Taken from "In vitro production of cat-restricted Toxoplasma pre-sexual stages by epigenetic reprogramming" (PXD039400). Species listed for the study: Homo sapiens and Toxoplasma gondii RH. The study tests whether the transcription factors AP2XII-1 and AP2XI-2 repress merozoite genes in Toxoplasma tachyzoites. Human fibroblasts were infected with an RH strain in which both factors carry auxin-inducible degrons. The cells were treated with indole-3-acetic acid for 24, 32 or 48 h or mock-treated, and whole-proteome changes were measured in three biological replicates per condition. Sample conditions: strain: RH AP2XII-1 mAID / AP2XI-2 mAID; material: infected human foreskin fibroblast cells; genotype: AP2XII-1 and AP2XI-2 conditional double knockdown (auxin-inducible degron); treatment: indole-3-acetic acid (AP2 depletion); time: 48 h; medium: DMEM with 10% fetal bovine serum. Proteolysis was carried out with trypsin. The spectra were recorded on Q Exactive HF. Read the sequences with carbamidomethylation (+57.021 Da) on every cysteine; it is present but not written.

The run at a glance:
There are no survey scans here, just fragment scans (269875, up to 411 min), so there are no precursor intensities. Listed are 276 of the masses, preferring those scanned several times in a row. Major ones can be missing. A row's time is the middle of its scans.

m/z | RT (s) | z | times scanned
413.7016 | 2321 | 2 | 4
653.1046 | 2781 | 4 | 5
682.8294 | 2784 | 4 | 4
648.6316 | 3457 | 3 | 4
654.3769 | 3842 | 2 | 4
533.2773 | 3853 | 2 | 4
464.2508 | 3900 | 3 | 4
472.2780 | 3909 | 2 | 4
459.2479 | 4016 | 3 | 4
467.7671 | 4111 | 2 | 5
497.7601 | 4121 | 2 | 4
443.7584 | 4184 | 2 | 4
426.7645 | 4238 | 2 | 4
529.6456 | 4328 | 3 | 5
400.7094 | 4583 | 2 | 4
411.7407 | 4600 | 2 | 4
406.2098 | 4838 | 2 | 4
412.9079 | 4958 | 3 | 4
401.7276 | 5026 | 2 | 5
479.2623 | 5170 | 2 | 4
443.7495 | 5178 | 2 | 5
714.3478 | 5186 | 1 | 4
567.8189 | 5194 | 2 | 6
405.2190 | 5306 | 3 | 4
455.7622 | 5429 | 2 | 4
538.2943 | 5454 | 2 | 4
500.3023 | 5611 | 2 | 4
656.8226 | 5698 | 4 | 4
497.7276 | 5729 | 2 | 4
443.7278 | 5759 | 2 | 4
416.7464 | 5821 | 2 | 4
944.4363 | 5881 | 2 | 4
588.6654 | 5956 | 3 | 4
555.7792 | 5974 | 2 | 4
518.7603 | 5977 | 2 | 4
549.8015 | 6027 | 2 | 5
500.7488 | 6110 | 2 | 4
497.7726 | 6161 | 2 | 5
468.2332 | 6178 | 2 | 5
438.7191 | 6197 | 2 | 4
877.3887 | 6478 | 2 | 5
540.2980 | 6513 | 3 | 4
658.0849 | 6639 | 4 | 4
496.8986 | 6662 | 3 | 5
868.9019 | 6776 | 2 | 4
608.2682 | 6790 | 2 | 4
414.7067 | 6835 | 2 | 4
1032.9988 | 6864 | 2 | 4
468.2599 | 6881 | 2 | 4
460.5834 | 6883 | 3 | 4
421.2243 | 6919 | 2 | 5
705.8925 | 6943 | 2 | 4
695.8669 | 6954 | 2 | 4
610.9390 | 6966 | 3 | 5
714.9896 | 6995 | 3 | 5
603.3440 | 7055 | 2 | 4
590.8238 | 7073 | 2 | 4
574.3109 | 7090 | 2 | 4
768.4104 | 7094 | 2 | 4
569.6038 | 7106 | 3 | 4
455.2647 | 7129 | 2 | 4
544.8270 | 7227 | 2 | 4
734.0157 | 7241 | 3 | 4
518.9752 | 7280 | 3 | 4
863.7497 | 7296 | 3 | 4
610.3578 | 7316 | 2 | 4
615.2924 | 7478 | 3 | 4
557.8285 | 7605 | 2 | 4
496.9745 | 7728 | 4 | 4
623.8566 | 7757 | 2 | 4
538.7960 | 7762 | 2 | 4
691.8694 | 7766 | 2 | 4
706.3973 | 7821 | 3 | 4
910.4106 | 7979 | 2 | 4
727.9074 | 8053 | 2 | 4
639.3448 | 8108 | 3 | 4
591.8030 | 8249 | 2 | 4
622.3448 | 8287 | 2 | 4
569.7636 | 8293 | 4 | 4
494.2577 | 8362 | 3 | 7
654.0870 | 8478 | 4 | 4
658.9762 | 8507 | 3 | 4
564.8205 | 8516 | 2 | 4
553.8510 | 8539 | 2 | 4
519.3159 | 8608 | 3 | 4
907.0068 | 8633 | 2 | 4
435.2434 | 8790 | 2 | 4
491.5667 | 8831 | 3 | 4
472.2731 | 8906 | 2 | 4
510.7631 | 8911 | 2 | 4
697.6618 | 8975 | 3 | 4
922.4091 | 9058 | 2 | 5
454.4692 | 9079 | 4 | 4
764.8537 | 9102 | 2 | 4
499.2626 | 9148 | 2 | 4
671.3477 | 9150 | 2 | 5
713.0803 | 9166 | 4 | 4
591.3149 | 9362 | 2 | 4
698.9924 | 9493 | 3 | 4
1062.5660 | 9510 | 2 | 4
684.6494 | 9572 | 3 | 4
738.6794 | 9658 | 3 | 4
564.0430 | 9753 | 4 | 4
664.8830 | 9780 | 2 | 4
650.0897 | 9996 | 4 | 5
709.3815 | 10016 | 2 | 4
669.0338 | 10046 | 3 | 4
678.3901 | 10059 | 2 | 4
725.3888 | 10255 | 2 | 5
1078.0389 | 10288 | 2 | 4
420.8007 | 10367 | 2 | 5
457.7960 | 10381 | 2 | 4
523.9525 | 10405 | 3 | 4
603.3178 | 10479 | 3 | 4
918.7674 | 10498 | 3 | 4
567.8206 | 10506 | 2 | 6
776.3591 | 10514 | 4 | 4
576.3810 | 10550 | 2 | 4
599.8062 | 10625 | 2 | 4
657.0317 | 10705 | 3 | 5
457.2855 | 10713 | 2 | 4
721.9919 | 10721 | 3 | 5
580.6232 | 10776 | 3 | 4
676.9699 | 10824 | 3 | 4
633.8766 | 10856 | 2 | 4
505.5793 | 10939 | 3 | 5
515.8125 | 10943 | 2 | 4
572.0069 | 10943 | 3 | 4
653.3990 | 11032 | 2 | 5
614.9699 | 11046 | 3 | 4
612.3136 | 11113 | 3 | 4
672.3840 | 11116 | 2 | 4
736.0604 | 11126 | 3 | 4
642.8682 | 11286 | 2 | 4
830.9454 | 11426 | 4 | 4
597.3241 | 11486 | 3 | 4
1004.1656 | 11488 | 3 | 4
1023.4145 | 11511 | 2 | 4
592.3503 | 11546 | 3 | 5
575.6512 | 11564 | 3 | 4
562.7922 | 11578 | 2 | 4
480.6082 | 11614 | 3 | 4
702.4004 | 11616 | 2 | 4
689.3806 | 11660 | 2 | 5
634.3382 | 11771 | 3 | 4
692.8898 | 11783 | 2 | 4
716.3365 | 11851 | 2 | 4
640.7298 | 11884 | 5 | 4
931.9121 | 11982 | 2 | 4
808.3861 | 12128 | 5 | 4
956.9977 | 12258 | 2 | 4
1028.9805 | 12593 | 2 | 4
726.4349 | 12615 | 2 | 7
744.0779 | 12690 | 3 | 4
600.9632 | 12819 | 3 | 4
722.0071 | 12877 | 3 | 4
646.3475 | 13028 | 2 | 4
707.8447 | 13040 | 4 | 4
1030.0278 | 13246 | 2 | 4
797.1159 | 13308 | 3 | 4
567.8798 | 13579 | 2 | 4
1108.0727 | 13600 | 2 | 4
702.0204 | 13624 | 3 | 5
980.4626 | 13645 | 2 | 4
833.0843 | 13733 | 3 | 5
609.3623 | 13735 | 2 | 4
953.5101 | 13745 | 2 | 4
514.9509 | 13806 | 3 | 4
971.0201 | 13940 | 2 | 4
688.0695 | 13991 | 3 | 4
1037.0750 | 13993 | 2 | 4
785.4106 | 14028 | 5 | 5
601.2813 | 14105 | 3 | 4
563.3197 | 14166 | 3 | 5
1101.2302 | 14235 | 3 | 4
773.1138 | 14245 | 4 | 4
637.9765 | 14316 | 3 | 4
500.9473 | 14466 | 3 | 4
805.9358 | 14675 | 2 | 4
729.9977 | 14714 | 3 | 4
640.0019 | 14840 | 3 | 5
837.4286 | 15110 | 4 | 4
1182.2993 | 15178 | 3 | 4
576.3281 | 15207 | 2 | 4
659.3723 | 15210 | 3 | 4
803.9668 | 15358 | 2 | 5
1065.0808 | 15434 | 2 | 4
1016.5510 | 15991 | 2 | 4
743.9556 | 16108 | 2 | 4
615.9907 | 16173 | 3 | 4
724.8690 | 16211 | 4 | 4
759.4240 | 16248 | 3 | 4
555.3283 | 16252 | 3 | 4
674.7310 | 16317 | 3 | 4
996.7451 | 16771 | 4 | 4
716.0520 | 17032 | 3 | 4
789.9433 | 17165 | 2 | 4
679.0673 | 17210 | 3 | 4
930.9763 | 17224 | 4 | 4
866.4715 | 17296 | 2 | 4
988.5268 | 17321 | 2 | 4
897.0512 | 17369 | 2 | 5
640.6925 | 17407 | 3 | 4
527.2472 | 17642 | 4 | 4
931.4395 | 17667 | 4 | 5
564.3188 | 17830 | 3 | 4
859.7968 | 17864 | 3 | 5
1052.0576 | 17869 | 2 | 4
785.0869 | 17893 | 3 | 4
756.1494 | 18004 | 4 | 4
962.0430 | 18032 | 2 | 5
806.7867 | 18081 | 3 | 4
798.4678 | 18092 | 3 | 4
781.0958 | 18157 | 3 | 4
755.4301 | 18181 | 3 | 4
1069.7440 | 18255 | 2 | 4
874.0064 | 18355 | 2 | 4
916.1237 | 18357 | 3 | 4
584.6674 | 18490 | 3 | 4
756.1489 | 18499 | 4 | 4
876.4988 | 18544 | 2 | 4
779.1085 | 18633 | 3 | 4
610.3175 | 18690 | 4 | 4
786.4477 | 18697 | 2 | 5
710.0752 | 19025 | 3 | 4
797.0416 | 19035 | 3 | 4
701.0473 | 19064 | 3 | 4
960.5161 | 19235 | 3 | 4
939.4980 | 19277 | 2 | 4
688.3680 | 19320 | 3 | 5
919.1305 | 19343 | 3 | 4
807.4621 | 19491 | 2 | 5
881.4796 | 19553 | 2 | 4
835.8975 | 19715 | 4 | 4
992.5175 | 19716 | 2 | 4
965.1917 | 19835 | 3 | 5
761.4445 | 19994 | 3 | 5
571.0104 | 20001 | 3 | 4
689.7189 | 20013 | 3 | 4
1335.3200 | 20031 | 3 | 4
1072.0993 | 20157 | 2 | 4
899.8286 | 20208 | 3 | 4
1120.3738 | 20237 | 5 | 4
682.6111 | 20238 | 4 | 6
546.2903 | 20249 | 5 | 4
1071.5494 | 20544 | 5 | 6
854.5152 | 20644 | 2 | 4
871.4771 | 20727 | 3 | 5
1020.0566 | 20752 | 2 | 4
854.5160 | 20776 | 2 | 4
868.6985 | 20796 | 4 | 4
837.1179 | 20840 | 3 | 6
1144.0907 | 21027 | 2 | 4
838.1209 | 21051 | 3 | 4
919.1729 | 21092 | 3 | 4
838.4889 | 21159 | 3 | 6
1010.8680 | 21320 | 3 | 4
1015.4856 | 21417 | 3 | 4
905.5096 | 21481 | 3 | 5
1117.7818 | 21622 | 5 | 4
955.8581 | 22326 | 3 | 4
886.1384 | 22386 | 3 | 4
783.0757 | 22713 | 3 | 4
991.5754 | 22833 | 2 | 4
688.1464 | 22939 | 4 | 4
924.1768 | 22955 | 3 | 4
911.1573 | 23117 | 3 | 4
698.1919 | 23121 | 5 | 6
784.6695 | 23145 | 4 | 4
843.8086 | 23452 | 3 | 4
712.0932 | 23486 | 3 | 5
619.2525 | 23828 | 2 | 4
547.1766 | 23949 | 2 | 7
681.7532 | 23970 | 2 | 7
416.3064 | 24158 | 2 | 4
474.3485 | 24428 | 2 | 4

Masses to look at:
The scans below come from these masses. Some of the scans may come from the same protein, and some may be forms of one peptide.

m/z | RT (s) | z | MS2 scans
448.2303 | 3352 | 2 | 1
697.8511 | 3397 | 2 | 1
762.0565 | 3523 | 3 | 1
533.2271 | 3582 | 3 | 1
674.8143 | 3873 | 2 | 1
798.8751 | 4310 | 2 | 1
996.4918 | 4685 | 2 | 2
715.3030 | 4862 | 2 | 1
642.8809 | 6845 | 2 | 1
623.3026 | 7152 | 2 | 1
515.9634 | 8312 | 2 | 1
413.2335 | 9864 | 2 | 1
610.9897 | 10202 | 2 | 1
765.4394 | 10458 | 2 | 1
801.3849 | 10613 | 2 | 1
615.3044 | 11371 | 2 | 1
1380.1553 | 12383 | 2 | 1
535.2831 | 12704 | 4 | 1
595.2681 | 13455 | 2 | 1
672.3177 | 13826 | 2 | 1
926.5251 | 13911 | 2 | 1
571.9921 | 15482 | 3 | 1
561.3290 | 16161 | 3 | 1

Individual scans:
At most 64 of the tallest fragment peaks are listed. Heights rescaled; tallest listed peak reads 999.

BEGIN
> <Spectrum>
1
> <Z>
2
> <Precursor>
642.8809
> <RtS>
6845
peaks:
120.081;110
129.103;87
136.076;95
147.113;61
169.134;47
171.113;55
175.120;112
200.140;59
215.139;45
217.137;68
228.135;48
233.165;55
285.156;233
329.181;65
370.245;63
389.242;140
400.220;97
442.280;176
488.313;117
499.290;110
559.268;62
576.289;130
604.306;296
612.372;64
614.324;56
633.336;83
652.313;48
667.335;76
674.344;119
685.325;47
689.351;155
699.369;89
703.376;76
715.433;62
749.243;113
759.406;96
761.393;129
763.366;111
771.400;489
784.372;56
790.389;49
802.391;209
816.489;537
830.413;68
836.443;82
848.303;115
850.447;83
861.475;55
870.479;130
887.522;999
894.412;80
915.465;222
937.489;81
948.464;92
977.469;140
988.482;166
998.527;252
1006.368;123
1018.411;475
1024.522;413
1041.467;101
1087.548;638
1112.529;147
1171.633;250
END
Sequence: LGNIATNIVLEK
P(correct): 99%
Source protein: Thioredoxin domain-containing protein (BN1205_084840, B9PTA4, Toxoplasma gondii)
Fragment ions: {"129.103": "y(1)-H2O", "147.113": "y(1)", "171.113": "b(2)", "285.156": "b(3)", "329.181": "int TNI", "389.242": "y(3)", "400.220": "int NIAT", "488.313": "y(4)", "667.335": "b(7)-NH3", "715.433": "y(6)", "816.489": "y(7)", "887.522": "y(8)"}

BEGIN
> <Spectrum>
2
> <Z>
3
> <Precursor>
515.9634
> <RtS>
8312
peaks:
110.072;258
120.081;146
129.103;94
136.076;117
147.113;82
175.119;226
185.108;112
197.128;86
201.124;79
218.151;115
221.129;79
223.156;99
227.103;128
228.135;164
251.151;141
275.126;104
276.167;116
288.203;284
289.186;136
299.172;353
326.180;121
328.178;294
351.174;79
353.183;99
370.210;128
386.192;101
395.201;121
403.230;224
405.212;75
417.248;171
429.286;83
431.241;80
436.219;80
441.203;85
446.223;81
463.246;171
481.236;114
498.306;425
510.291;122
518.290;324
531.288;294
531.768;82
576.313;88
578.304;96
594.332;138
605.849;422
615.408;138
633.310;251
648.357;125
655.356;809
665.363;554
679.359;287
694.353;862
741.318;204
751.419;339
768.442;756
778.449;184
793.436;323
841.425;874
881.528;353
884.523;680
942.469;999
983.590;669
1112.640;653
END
Sequence: HLTELALLHLETR
P(correct): 99%
Source protein: Thioredoxin domain-containing protein (BN1205_084840, B9PTA4, Toxoplasma gondii)
Fragment ions: {"110.072": "imm H", "175.119": "y(1)", "223.156": "a(2)", "251.151": "b(2)", "276.167": "y(2)", "328.178": "y(5)²⁺", "405.212": "y(3)", "481.236": "b(4)", "510.291": "parent-NH3³⁺", "518.290": "y(4)", "576.313": "b(5)-H2O", "594.332": "b(5)", "648.357": "y(11)²⁺", "655.356": "y(5)", "665.363": "b(6)", "751.419": "y(6)-NH3", "768.442": "y(6)", "778.449": "b(7)", "881.528": "y(7)"}

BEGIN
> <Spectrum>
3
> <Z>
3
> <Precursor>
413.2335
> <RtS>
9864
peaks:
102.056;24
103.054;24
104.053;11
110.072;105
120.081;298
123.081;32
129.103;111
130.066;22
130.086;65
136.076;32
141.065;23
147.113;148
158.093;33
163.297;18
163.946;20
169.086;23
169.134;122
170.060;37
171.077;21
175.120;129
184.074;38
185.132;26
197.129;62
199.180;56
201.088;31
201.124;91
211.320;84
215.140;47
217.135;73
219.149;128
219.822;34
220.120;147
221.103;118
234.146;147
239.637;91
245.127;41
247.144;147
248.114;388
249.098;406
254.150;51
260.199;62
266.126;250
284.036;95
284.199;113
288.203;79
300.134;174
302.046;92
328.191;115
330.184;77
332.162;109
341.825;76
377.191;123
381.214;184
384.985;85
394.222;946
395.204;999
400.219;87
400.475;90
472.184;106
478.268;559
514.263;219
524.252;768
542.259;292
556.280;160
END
Sequence: VFVTAELPFSK
P(correct): 99%
Source protein: Large ribosomal subunit protein eL22 (BN1205_091810, B9PNF3, Toxoplasma gondii)
Fragment ions: {"102.056": "imm E", "120.081": "imm F", "129.103": "y(1)-H2O", "130.086": "y(1)-NH3", "147.113": "y(1)", "219.149": "a(2)", "234.146": "y(2)", "239.637": "y(4)²⁺", "247.144": "b(2)", "381.214": "y(3)", "478.268": "y(4)"}

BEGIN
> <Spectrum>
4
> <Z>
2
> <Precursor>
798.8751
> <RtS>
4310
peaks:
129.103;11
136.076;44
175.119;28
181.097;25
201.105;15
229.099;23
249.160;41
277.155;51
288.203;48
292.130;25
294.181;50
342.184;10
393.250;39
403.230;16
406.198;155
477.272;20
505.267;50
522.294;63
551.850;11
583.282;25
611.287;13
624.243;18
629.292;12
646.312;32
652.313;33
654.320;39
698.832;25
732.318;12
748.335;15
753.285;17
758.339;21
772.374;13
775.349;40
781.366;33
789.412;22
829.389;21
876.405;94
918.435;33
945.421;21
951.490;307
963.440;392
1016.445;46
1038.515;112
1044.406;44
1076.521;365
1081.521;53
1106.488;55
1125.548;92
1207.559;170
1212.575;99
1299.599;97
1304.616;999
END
Sequence: YQPMLSTEQDDLR selected as M+1
P(correct): 99%
Source protein: Elongation factor G, mitochondrial (BN1205_074200, V4YV42, Toxoplasma gondii)
Fragment ions: {"136.076": "imm Y", "175.119": "y(1)", "201.105": "int PM-CO", "229.099": "int PM", "288.203": "y(2)", "292.130": "b(2)", "342.184": "int PML", "403.230": "y(3)", "629.292": "y(5)-NH3", "646.312": "y(5)", "758.339": "y(6)-NH3", "876.405": "y(7)", "945.421": "y(8)-H2O", "963.440": "y(8)", "1076.521": "y(9)", "1207.559": "y(10)", "1304.616": "y(11)"}

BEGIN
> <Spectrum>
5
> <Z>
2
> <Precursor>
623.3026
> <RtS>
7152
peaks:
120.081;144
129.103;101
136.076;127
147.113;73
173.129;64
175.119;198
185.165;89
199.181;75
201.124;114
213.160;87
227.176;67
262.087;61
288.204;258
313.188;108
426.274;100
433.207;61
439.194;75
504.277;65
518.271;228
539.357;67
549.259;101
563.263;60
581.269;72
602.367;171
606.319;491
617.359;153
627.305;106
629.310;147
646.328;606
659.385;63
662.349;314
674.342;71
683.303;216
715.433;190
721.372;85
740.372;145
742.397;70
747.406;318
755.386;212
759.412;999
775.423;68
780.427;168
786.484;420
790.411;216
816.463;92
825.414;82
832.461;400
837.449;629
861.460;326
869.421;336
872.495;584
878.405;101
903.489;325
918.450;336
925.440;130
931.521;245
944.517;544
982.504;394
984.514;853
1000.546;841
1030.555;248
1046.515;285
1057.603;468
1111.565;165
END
Sequence: NM[Oxidation]FGYITDLR
P(correct): 99%
Source protein: Elongation factor G, mitochondrial (BN1205_074200, V4YV42, Toxoplasma gondii)
Fragment ions: {"120.081": "imm F", "136.076": "imm Y", "175.119": "y(1)", "262.087": "b(2)", "288.204": "y(2)", "504.277": "y(4)", "617.359": "y(5)", "780.427": "y(6)", "837.449": "y(7)", "984.514": "y(8)"}
Apparently also in the isolation window: ILAQLAQQQLLQNQTR (3+, m/z 622.69): b(2) 227.176, b(4) 426.274, y(4) 518.271, b(5) 539.357, y(5) 646.328, y(6) 759.412, y(7) 872.495

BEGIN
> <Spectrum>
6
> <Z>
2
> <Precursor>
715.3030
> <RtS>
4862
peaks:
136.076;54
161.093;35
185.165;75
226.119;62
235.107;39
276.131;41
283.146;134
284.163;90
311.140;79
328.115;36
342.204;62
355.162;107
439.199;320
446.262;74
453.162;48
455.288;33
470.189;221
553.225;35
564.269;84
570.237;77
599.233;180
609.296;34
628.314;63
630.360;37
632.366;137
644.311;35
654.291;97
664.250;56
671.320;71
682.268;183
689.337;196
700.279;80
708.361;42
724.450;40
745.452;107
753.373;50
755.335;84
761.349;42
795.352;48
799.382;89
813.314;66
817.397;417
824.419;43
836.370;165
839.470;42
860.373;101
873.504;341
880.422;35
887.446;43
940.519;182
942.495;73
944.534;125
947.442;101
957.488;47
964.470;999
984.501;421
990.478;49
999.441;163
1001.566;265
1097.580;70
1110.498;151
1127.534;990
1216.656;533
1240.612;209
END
Sequence: YFQMPQEDETAA
P(correct): 90%
Source protein: Large ribosomal subunit protein eL22 (BN1205_091810, B9PNF3, Toxoplasma gondii)
Fragment ions: {"136.076": "imm Y", "161.093": "y(2)", "283.146": "a(2)", "311.140": "b(2)", "439.199": "b(3)", "570.237": "b(4)", "795.352": "b(6)", "860.373": "y(8)"}
Apparently also in the isolation window: LVGGTGAGALSVAVEK (2+, m/z 714.91): y(4) 446.262, y(6) 632.366, y(7) 745.452, y(9) 873.504, y(11) 1001.566, y(14) 1216.656

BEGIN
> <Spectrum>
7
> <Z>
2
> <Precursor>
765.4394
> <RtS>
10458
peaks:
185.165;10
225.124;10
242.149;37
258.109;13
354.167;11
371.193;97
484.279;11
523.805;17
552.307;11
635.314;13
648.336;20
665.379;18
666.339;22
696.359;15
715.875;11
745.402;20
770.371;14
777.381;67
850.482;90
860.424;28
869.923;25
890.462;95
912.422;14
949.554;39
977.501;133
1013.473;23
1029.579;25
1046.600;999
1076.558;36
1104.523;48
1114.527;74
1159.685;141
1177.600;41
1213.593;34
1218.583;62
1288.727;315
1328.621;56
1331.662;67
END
Sequence: IQELPVGQLTYLR
P(correct): 99%
Source protein: Elongation factor G, mitochondrial (BN1205_074200, V4YV42, Toxoplasma gondii)
Fragment ions: {"225.124": "b(2)-NH3", "242.149": "b(2)", "258.109": "int QE", "354.167": "b(3)-NH3", "371.193": "b(3)", "484.279": "b(4)", "523.805": "y(9)²⁺", "850.482": "y(7)", "949.554": "y(8)", "1029.579": "y(9)-NH3", "1046.600": "y(9)", "1159.685": "y(10)", "1288.727": "y(11)"}

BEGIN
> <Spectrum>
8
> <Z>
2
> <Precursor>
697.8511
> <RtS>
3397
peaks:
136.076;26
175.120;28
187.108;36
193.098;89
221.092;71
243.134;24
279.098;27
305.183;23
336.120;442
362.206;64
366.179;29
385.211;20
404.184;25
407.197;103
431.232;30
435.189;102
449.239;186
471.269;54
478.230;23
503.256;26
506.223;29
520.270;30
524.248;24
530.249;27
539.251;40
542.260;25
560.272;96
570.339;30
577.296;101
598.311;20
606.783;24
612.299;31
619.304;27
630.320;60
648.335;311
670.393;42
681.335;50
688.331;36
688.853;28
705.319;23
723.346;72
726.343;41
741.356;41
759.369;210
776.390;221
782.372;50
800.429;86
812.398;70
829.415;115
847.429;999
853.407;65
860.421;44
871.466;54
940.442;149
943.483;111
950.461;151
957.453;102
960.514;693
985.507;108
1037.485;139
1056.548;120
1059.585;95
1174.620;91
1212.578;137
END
Sequence: GYDVIAQAQSGTGK
P(correct): 99%
Source protein: Eukaryotic initiation factor 4A-I (EIF4A1, P60842, Homo sapiens) (or a close relative)
Fragment ions: {"136.076": "imm Y", "187.108": "y(2)-NH3", "193.098": "a(2)", "221.092": "b(2)", "279.098": "int YD", "305.183": "y(3)", "336.120": "b(3)", "362.206": "y(4)", "407.197": "a(4)", "431.232": "y(5)-H2O", "435.189": "b(4)", "449.239": "y(5)", "560.272": "y(6)-NH3", "577.296": "y(6)", "619.304": "b(6)", "630.320": "y(7)-H2O", "648.335": "y(7)", "688.853": "parent-H2O²⁺", "759.369": "y(8)-NH3", "776.390": "y(8)", "829.415": "y(9)-H2O", "847.429": "y(9)", "943.483": "y(10)-NH3", "960.514": "y(10)", "1059.585": "y(11)", "1174.620": "y(12)"}

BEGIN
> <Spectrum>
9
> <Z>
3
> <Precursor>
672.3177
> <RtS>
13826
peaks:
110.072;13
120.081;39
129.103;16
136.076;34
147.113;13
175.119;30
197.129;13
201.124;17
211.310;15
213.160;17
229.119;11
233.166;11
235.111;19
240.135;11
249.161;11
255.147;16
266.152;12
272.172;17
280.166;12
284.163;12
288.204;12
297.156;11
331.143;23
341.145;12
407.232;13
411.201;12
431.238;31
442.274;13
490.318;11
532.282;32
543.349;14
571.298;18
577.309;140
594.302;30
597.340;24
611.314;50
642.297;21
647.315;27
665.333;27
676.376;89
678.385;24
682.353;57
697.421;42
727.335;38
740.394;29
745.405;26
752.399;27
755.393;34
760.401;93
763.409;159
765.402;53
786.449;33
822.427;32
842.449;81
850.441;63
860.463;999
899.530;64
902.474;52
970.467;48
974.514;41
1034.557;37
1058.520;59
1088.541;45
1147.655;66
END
Sequence: not identified

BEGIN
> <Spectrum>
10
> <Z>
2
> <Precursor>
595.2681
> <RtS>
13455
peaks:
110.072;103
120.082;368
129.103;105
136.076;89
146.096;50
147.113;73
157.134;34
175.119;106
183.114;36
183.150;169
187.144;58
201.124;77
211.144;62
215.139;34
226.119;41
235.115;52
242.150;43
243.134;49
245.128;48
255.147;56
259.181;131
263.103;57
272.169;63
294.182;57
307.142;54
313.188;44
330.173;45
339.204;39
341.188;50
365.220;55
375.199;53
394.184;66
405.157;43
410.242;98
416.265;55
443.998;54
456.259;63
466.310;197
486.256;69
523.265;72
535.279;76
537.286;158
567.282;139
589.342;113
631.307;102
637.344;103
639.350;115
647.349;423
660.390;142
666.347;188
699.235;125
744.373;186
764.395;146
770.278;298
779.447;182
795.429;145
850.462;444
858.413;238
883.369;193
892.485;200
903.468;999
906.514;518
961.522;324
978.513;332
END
Sequence: not identified

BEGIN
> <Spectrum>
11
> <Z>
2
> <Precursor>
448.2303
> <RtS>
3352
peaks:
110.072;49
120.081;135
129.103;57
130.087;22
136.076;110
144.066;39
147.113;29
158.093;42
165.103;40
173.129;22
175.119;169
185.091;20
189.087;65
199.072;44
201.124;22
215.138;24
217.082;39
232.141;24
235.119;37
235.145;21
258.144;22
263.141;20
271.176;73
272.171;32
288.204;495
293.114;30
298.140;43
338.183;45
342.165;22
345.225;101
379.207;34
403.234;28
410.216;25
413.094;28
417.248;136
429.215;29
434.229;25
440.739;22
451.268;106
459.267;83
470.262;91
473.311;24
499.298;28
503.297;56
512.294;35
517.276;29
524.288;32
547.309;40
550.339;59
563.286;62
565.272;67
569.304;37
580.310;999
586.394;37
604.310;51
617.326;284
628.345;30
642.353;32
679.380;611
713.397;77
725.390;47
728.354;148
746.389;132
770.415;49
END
Sequence: DTVYELR
P(correct): 99%
Source protein: Large ribosomal subunit protein eL22 (BN1205_091810, B9PNF3, Toxoplasma gondii)
Fragment ions: {"136.076": "imm Y", "158.093": "y(1)-NH3", "173.129": "int TV-CO", "175.119": "y(1)", "189.087": "a(2)", "199.072": "b(2)-H2O", "201.124": "int TV", "217.082": "b(2)", "235.145": "int VY-CO", "263.141": "int VY", "271.176": "y(2)-NH3", "288.204": "y(2)", "293.114": "int YE", "298.140": "b(3)-H2O", "417.248": "y(3)", "563.286": "y(4)-NH3", "580.310": "y(4)", "679.380": "y(5)"}

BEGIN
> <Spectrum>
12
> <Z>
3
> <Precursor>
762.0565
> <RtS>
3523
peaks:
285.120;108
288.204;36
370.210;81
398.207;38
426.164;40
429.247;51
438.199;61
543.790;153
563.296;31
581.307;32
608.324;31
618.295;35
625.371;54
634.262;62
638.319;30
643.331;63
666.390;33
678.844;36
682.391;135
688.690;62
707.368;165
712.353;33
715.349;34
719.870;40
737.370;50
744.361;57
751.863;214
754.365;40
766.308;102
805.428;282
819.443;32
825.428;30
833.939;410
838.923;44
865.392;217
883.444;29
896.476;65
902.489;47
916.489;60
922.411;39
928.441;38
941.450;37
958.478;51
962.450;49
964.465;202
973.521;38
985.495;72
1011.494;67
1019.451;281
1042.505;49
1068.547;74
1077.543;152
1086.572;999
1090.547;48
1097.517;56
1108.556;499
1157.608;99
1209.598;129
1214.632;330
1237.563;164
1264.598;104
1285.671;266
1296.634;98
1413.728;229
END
Sequence: no confident match

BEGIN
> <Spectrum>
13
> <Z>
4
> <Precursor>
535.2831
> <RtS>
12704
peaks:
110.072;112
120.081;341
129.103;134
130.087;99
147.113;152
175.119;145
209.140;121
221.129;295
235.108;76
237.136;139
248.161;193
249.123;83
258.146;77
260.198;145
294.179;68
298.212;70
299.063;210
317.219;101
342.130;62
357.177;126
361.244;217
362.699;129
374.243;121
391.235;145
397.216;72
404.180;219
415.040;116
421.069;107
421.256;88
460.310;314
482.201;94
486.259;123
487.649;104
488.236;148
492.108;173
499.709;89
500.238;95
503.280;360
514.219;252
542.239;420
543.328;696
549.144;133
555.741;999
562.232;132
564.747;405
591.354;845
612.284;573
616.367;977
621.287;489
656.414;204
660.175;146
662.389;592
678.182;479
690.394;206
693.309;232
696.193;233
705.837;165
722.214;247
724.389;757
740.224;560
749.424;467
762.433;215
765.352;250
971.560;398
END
Sequence: HVFW[Dioxidation]GSGSHTLPALLENLK
P(correct): 80%
Source protein: Transferrin receptor protein 1 (TFRC, P02786, Homo sapiens), if the peptide is right
Fragment ions: {"110.072": "imm H", "120.081": "imm F", "129.103": "y(1)-H2O", "130.087": "y(1)-NH3", "147.113": "y(1)", "209.140": "a(2)", "237.136": "b(2)", "260.198": "y(2)", "298.212": "int ALL", "357.177": "int LEN", "374.243": "y(3)", "486.259": "y(4)-NH3", "503.280": "y(4)", "514.219": "b(9)²⁺", "555.741": "b(10)-H2O²⁺", "564.747": "b(10)²⁺", "612.284": "b(11)-H2O²⁺", "616.367": "y(5)", "621.287": "b(11)²⁺"}

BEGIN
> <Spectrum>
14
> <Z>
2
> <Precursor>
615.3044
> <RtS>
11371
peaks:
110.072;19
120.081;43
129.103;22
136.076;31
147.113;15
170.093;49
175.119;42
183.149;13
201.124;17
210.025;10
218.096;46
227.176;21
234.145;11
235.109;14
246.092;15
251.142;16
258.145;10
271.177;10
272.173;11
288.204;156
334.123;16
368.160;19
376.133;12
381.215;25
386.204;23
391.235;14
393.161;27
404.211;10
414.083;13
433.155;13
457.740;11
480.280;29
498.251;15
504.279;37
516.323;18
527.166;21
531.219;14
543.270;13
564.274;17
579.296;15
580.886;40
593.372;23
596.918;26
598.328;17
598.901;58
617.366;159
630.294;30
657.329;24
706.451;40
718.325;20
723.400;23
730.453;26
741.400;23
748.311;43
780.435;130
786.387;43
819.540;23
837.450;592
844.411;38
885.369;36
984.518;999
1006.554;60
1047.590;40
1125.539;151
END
Against scan 5, the neutral mass is about 16.00 Da lighter. The peaks in common include scan 5's y(1), y(2), y(4), y(5), y(6), y(7) and y(8). Moved by the same mass: scan 5's b(2) to 246.092.
Sequence: NMFGYITDLR
P(correct): 99%
Source protein: Elongation factor G, mitochondrial (BN1205_074200, V4YV42, Toxoplasma gondii)
Fragment ions: {"120.081": "imm F", "136.076": "imm Y", "175.119": "y(1)", "218.096": "a(2)", "246.092": "b(2)", "271.177": "y(2)-NH3", "288.204": "y(2)", "368.160": "int FGY", "376.133": "b(3)-NH3", "386.204": "y(3)-NH3", "393.161": "b(3)", "433.155": "b(4)-NH3", "504.279": "y(4)", "617.366": "y(5)", "780.435": "y(6)", "837.450": "y(7)", "984.518": "y(8)"}

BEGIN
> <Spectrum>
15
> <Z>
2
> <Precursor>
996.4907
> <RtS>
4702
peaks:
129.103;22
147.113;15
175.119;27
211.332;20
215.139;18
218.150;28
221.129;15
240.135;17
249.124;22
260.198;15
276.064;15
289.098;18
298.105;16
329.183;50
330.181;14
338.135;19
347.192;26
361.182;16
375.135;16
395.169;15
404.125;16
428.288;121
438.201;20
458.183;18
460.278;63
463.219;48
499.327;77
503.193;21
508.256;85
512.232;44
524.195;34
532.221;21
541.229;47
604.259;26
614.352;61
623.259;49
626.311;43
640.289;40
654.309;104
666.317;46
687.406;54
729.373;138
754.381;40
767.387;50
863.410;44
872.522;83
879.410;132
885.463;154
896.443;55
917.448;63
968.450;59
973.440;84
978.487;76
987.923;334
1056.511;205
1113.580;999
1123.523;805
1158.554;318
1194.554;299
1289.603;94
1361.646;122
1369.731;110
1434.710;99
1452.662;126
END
Sequence: FTVDCQKPVDDNIIEAK
P(correct): 99%
Source protein: Large ribosomal subunit protein eL22 (BN1205_091810, B9PNF3, Toxoplasma gondii)
Fragment ions: {"129.103": "y(1)-H2O", "147.113": "y(1)", "218.150": "y(2)", "221.129": "a(2)", "249.124": "b(2)", "329.183": "y(3)-H2O", "330.181": "b(3)-H2O", "347.192": "y(3)", "375.135": "int VDC", "404.125": "int DCQ", "460.278": "y(4)", "463.219": "b(4)", "503.193": "int VDCQ", "532.221": "int DCQK", "541.229": "int PVDDN", "654.309": "int PVDDNI", "687.406": "y(6)", "879.410": "b(7)", "1113.580": "y(10)", "1369.731": "y(12)"}

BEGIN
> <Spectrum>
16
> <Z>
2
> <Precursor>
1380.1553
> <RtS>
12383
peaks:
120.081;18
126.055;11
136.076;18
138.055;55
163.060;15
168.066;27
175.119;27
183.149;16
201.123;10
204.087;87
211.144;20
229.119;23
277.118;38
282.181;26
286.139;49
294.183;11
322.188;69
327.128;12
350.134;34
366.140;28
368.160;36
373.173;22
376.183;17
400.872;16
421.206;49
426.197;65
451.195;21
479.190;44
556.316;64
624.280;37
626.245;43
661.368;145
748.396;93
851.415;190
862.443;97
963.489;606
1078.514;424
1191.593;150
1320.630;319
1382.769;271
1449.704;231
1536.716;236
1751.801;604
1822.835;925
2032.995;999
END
Sequence: VEGYFEPIATNSEEIDTNSPIEFR selected as M+2
P(correct): 99%
Source protein: Elongation factor G, mitochondrial (BN1205_074200, V4YV42, Toxoplasma gondii)
Fragment ions: {"120.081": "imm F", "136.076": "imm Y", "175.119": "y(1)", "183.149": "int PI-CO", "201.123": "a(2)", "211.144": "int PI", "229.119": "b(2)", "277.118": "int FE", "282.181": "int PIA", "286.139": "b(3)", "322.188": "y(2)", "350.134": "int EGY", "368.160": "int GYF", "661.368": "y(5)", "748.396": "y(6)", "862.443": "y(7)", "963.489": "y(8)", "1078.514": "y(9)", "1191.593": "y(10)", "1320.630": "y(11)", "1449.704": "y(12)", "1536.716": "y(13)", "1751.801": "y(15)", "1822.835": "y(16)", "2032.995": "y(18)"}

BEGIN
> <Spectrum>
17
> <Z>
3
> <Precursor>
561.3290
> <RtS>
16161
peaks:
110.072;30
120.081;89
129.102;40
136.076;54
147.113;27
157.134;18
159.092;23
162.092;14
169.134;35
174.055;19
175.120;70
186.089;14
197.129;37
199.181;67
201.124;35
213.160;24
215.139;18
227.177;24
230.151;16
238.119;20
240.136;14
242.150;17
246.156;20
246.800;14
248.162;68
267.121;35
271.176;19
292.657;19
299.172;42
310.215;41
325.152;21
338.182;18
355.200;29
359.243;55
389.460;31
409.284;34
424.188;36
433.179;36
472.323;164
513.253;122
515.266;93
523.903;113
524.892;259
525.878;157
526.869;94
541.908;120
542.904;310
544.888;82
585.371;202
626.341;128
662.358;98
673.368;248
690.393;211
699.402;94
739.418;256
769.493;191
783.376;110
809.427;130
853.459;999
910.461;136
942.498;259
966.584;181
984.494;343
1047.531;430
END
Sequence: LLPVLVHTFWIDTK
P(correct): 90%
Source protein: Metaxin-1 (MTX1, Q13505, Homo sapiens)
Fragment ions: {"110.072": "imm H", "120.081": "imm F", "129.102": "y(1)-H2O", "147.113": "y(1)", "159.092": "imm W", "199.181": "a(2)", "227.177": "b(2)", "230.151": "y(2)-H2O", "248.162": "y(2)", "515.266": "y(8)-H2O²⁺", "662.358": "y(5)", "809.427": "y(6)", "910.461": "y(7)", "1047.531": "y(8)"}

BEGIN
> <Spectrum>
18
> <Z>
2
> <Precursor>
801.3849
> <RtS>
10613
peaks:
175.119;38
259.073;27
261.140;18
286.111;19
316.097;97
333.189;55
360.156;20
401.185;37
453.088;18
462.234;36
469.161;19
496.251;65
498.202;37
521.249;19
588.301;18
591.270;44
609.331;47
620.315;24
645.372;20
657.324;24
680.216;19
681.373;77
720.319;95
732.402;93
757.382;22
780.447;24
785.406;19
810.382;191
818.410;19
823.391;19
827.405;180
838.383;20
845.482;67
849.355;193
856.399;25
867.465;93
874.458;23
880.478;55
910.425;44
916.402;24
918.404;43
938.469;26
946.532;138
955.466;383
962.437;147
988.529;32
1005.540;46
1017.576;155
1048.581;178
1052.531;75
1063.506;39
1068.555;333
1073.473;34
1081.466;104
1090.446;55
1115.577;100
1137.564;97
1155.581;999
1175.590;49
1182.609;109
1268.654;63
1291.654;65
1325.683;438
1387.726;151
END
Sequence: EM[Oxidation]GLSLQW[Dioxidation]LYSAR
P(correct): 90%
Source protein: Transferrin receptor protein 1 (TFRC, P02786, Homo sapiens)
Fragment ions: {"175.119": "y(1)", "259.073": "b(2)-H2O", "316.097": "b(3)-H2O", "333.189": "y(3)", "496.251": "y(4)", "609.331": "y(5)", "810.382": "y(6)-NH3", "827.405": "y(6)", "955.466": "y(7)", "1068.555": "y(8)", "1137.564": "y(9)-H2O", "1155.581": "y(9)", "1268.654": "y(10)", "1325.683": "y(11)"}

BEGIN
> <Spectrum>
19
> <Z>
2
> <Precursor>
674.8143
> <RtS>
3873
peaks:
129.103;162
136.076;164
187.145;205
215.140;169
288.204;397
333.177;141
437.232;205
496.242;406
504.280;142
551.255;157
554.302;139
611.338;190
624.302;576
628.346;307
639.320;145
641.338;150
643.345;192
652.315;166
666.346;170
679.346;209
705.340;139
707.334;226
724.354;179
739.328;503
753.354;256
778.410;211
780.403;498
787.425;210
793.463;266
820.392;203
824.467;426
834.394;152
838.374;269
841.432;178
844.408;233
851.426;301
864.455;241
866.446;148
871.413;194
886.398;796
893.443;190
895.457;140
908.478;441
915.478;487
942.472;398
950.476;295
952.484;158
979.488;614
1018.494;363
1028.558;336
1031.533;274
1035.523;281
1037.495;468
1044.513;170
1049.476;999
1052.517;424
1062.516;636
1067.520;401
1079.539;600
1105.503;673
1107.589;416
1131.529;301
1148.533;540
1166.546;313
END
Sequence: QAVYFDGAYGEK selected as M+1
P(correct): 98%
Source protein: Elongation factor G, mitochondrial (BN1205_074200, V4YV42, Toxoplasma gondii)
Fragment ions: {"129.103": "y(1)-H2O", "136.076": "imm Y", "333.177": "y(3)", "496.242": "y(4)", "624.302": "y(6)", "739.328": "y(7)", "886.398": "y(8)", "1148.533": "y(10)"}

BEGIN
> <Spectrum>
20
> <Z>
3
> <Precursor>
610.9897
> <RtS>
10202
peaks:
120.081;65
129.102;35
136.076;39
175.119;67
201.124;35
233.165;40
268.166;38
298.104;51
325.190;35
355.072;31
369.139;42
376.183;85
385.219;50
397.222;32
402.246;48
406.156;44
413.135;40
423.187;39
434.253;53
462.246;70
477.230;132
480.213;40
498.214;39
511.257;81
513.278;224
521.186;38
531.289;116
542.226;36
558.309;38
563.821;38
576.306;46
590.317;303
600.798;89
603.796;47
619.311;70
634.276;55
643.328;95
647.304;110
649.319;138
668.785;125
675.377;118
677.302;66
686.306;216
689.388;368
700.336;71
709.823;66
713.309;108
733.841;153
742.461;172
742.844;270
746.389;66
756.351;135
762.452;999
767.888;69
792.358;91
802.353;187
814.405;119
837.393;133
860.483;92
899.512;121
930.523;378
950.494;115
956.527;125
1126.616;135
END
Sequence: none found

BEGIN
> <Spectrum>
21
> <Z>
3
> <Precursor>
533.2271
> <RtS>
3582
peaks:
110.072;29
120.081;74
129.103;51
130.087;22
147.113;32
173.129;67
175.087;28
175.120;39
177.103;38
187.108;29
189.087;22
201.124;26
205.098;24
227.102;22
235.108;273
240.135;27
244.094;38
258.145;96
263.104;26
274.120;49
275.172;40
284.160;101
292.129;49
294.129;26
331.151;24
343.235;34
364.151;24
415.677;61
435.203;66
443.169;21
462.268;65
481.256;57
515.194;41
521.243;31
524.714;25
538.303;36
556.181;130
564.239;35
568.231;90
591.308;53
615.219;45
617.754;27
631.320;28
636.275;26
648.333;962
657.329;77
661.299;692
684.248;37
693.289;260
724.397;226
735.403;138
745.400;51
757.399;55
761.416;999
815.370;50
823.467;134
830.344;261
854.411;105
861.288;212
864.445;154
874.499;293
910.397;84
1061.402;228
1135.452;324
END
Sequence: no reliable match

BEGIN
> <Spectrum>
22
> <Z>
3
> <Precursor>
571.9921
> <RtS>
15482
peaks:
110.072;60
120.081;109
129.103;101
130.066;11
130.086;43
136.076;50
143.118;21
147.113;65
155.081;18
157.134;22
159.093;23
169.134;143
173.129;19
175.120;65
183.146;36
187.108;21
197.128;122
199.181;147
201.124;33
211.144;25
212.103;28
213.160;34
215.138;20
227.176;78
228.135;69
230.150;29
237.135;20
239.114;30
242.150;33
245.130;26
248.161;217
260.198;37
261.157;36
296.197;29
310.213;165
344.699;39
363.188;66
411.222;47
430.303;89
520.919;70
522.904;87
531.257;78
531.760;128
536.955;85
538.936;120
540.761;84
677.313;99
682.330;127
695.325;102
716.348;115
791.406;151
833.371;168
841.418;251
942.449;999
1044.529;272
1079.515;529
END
Against scan 17, this peptide measures about 31.99 Da heavier. The peaks in common include that scan's b(2), y(1) and y(2). Shifted by that mass: that scan's y(6) to 841.418, y(7) to 942.449, y(8) to 1079.515.
Sequence: LLPVLVHTFW[Dioxidation]IDTK
P(correct): 85%
Source protein: Metaxin-1 (MTX1, Q13505, Homo sapiens)
Fragment ions: {"110.072": "imm H", "120.081": "imm F", "129.103": "y(1)-H2O", "130.086": "y(1)-NH3", "147.113": "y(1)", "159.093": "imm W", "169.134": "int PV-CO", "197.128": "int PV", "199.181": "a(2)", "211.144": "int LP", "213.160": "int VL", "227.176": "b(2)", "230.150": "y(2)-H2O", "237.135": "int VH", "239.114": "int HT", "248.161": "y(2)", "310.213": "int LPV", "363.188": "y(3)", "531.257": "y(8)-H2O²⁺", "677.313": "y(5)-NH3", "841.418": "y(6)", "942.449": "y(7)", "1079.515": "y(8)"}

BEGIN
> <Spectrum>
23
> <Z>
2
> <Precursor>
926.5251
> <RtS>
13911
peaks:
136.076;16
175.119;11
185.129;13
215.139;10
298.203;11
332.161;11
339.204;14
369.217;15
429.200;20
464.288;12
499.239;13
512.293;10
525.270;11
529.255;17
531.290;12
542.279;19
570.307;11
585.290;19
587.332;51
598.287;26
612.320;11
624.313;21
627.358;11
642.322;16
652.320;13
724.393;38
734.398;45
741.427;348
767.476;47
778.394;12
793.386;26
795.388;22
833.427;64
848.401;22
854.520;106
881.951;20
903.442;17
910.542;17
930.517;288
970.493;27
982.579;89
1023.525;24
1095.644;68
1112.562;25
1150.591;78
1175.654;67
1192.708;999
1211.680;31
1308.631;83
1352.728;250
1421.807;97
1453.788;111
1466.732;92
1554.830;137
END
Sequence: LAITTCPLQIPIGLEGR
P(correct): 99%
Source protein: Elongation factor G, mitochondrial (BN1205_074200, V4YV42, Toxoplasma gondii)
Fragment ions: {"175.119": "y(1)", "185.129": "b(2)", "215.139": "int IT", "339.204": "int PLQ", "499.239": "int CPLQ", "531.290": "y(5)", "741.427": "y(7)", "854.520": "y(8)", "982.579": "y(9)", "1192.708": "y(11)", "1352.728": "y(12)", "1453.788": "y(13)", "1554.830": "y(14)"}

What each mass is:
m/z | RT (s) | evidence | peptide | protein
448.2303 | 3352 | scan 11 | DTVYELR | Large ribosomal subunit protein eL22 (B9PNF3)
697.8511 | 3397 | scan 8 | GYDVIAQAQSGTGK | EIF4A1 (or a close relative)
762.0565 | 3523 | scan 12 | unlabelled | -
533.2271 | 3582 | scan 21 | unlabelled | -
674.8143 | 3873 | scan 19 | QAVYFDGAYGEK selected as M+1 | Elongation factor G, mitochondrial (V4YV42)
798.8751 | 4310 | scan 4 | YQPMLSTEQDDLR selected as M+1 | Elongation factor G, mitochondrial (V4YV42)
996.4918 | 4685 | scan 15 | FTVDCQKPVDDNIIEAK | Large ribosomal subunit protein eL22 (B9PNF3)
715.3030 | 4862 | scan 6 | YFQMPQEDETAA | Large ribosomal subunit protein eL22 (B9PNF3)
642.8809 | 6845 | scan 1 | LGNIATNIVLEK | Thioredoxin domain-containing protein (B9PTA4)
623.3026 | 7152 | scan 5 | NM[Oxidation]FGYITDLR | Elongation factor G, mitochondrial (V4YV42)
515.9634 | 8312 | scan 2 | HLTELALLHLETR | Thioredoxin domain-containing protein (B9PTA4)
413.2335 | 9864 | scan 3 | VFVTAELPFSK | Large ribosomal subunit protein eL22 (B9PNF3)
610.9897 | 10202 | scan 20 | unlabelled | -
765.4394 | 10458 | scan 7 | IQELPVGQLTYLR | Elongation factor G, mitochondrial (V4YV42)
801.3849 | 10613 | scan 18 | EM[Oxidation]GLSLQW[Dioxidation]LYSAR | TFRC
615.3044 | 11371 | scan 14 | NMFGYITDLR | Elongation factor G, mitochondrial (V4YV42)
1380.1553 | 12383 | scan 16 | VEGYFEPIATNSEEIDTNSPIEFR selected as M+2 | Elongation factor G, mitochondrial (V4YV42)
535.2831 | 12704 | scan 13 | HVFW[Dioxidation]GSGSHTLPALLENLK (uncertain) | TFRC, if the peptide is right
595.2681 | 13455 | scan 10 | unlabelled | -
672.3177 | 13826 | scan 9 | unlabelled | -
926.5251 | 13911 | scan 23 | LAITTCPLQIPIGLEGR | Elongation factor G, mitochondrial (V4YV42)
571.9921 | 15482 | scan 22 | LLPVLVHTFW[Dioxidation]IDTK | MTX1
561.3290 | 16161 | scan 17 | LLPVLVHTFWIDTK | MTX1

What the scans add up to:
- Scans 1 and 2: 2 peptides of Thioredoxin domain-containing protein (BN1205_084840, B9PTA4, Toxoplasma gondii). These scans cover residues 7-18 and 124-136 of its 218 residues.
- Scans 3, 6, 11 and 15: 4 peptides of Large ribosomal subunit protein eL22 (BN1205_091810, B9PNF3, Toxoplasma gondii). These scans cover residues 30-46, 78-88 and 115-133 of its 133 residues.
- Scans 4, 5, 7, 14, 16, 19 and 23: 6 peptides of Elongation factor G, mitochondrial (BN1205_074200, V4YV42, Toxoplasma gondii). These scans cover residues 325-341, 352-363, 487-499, 680-703, 828-837 and 853-865 of its 878 residues.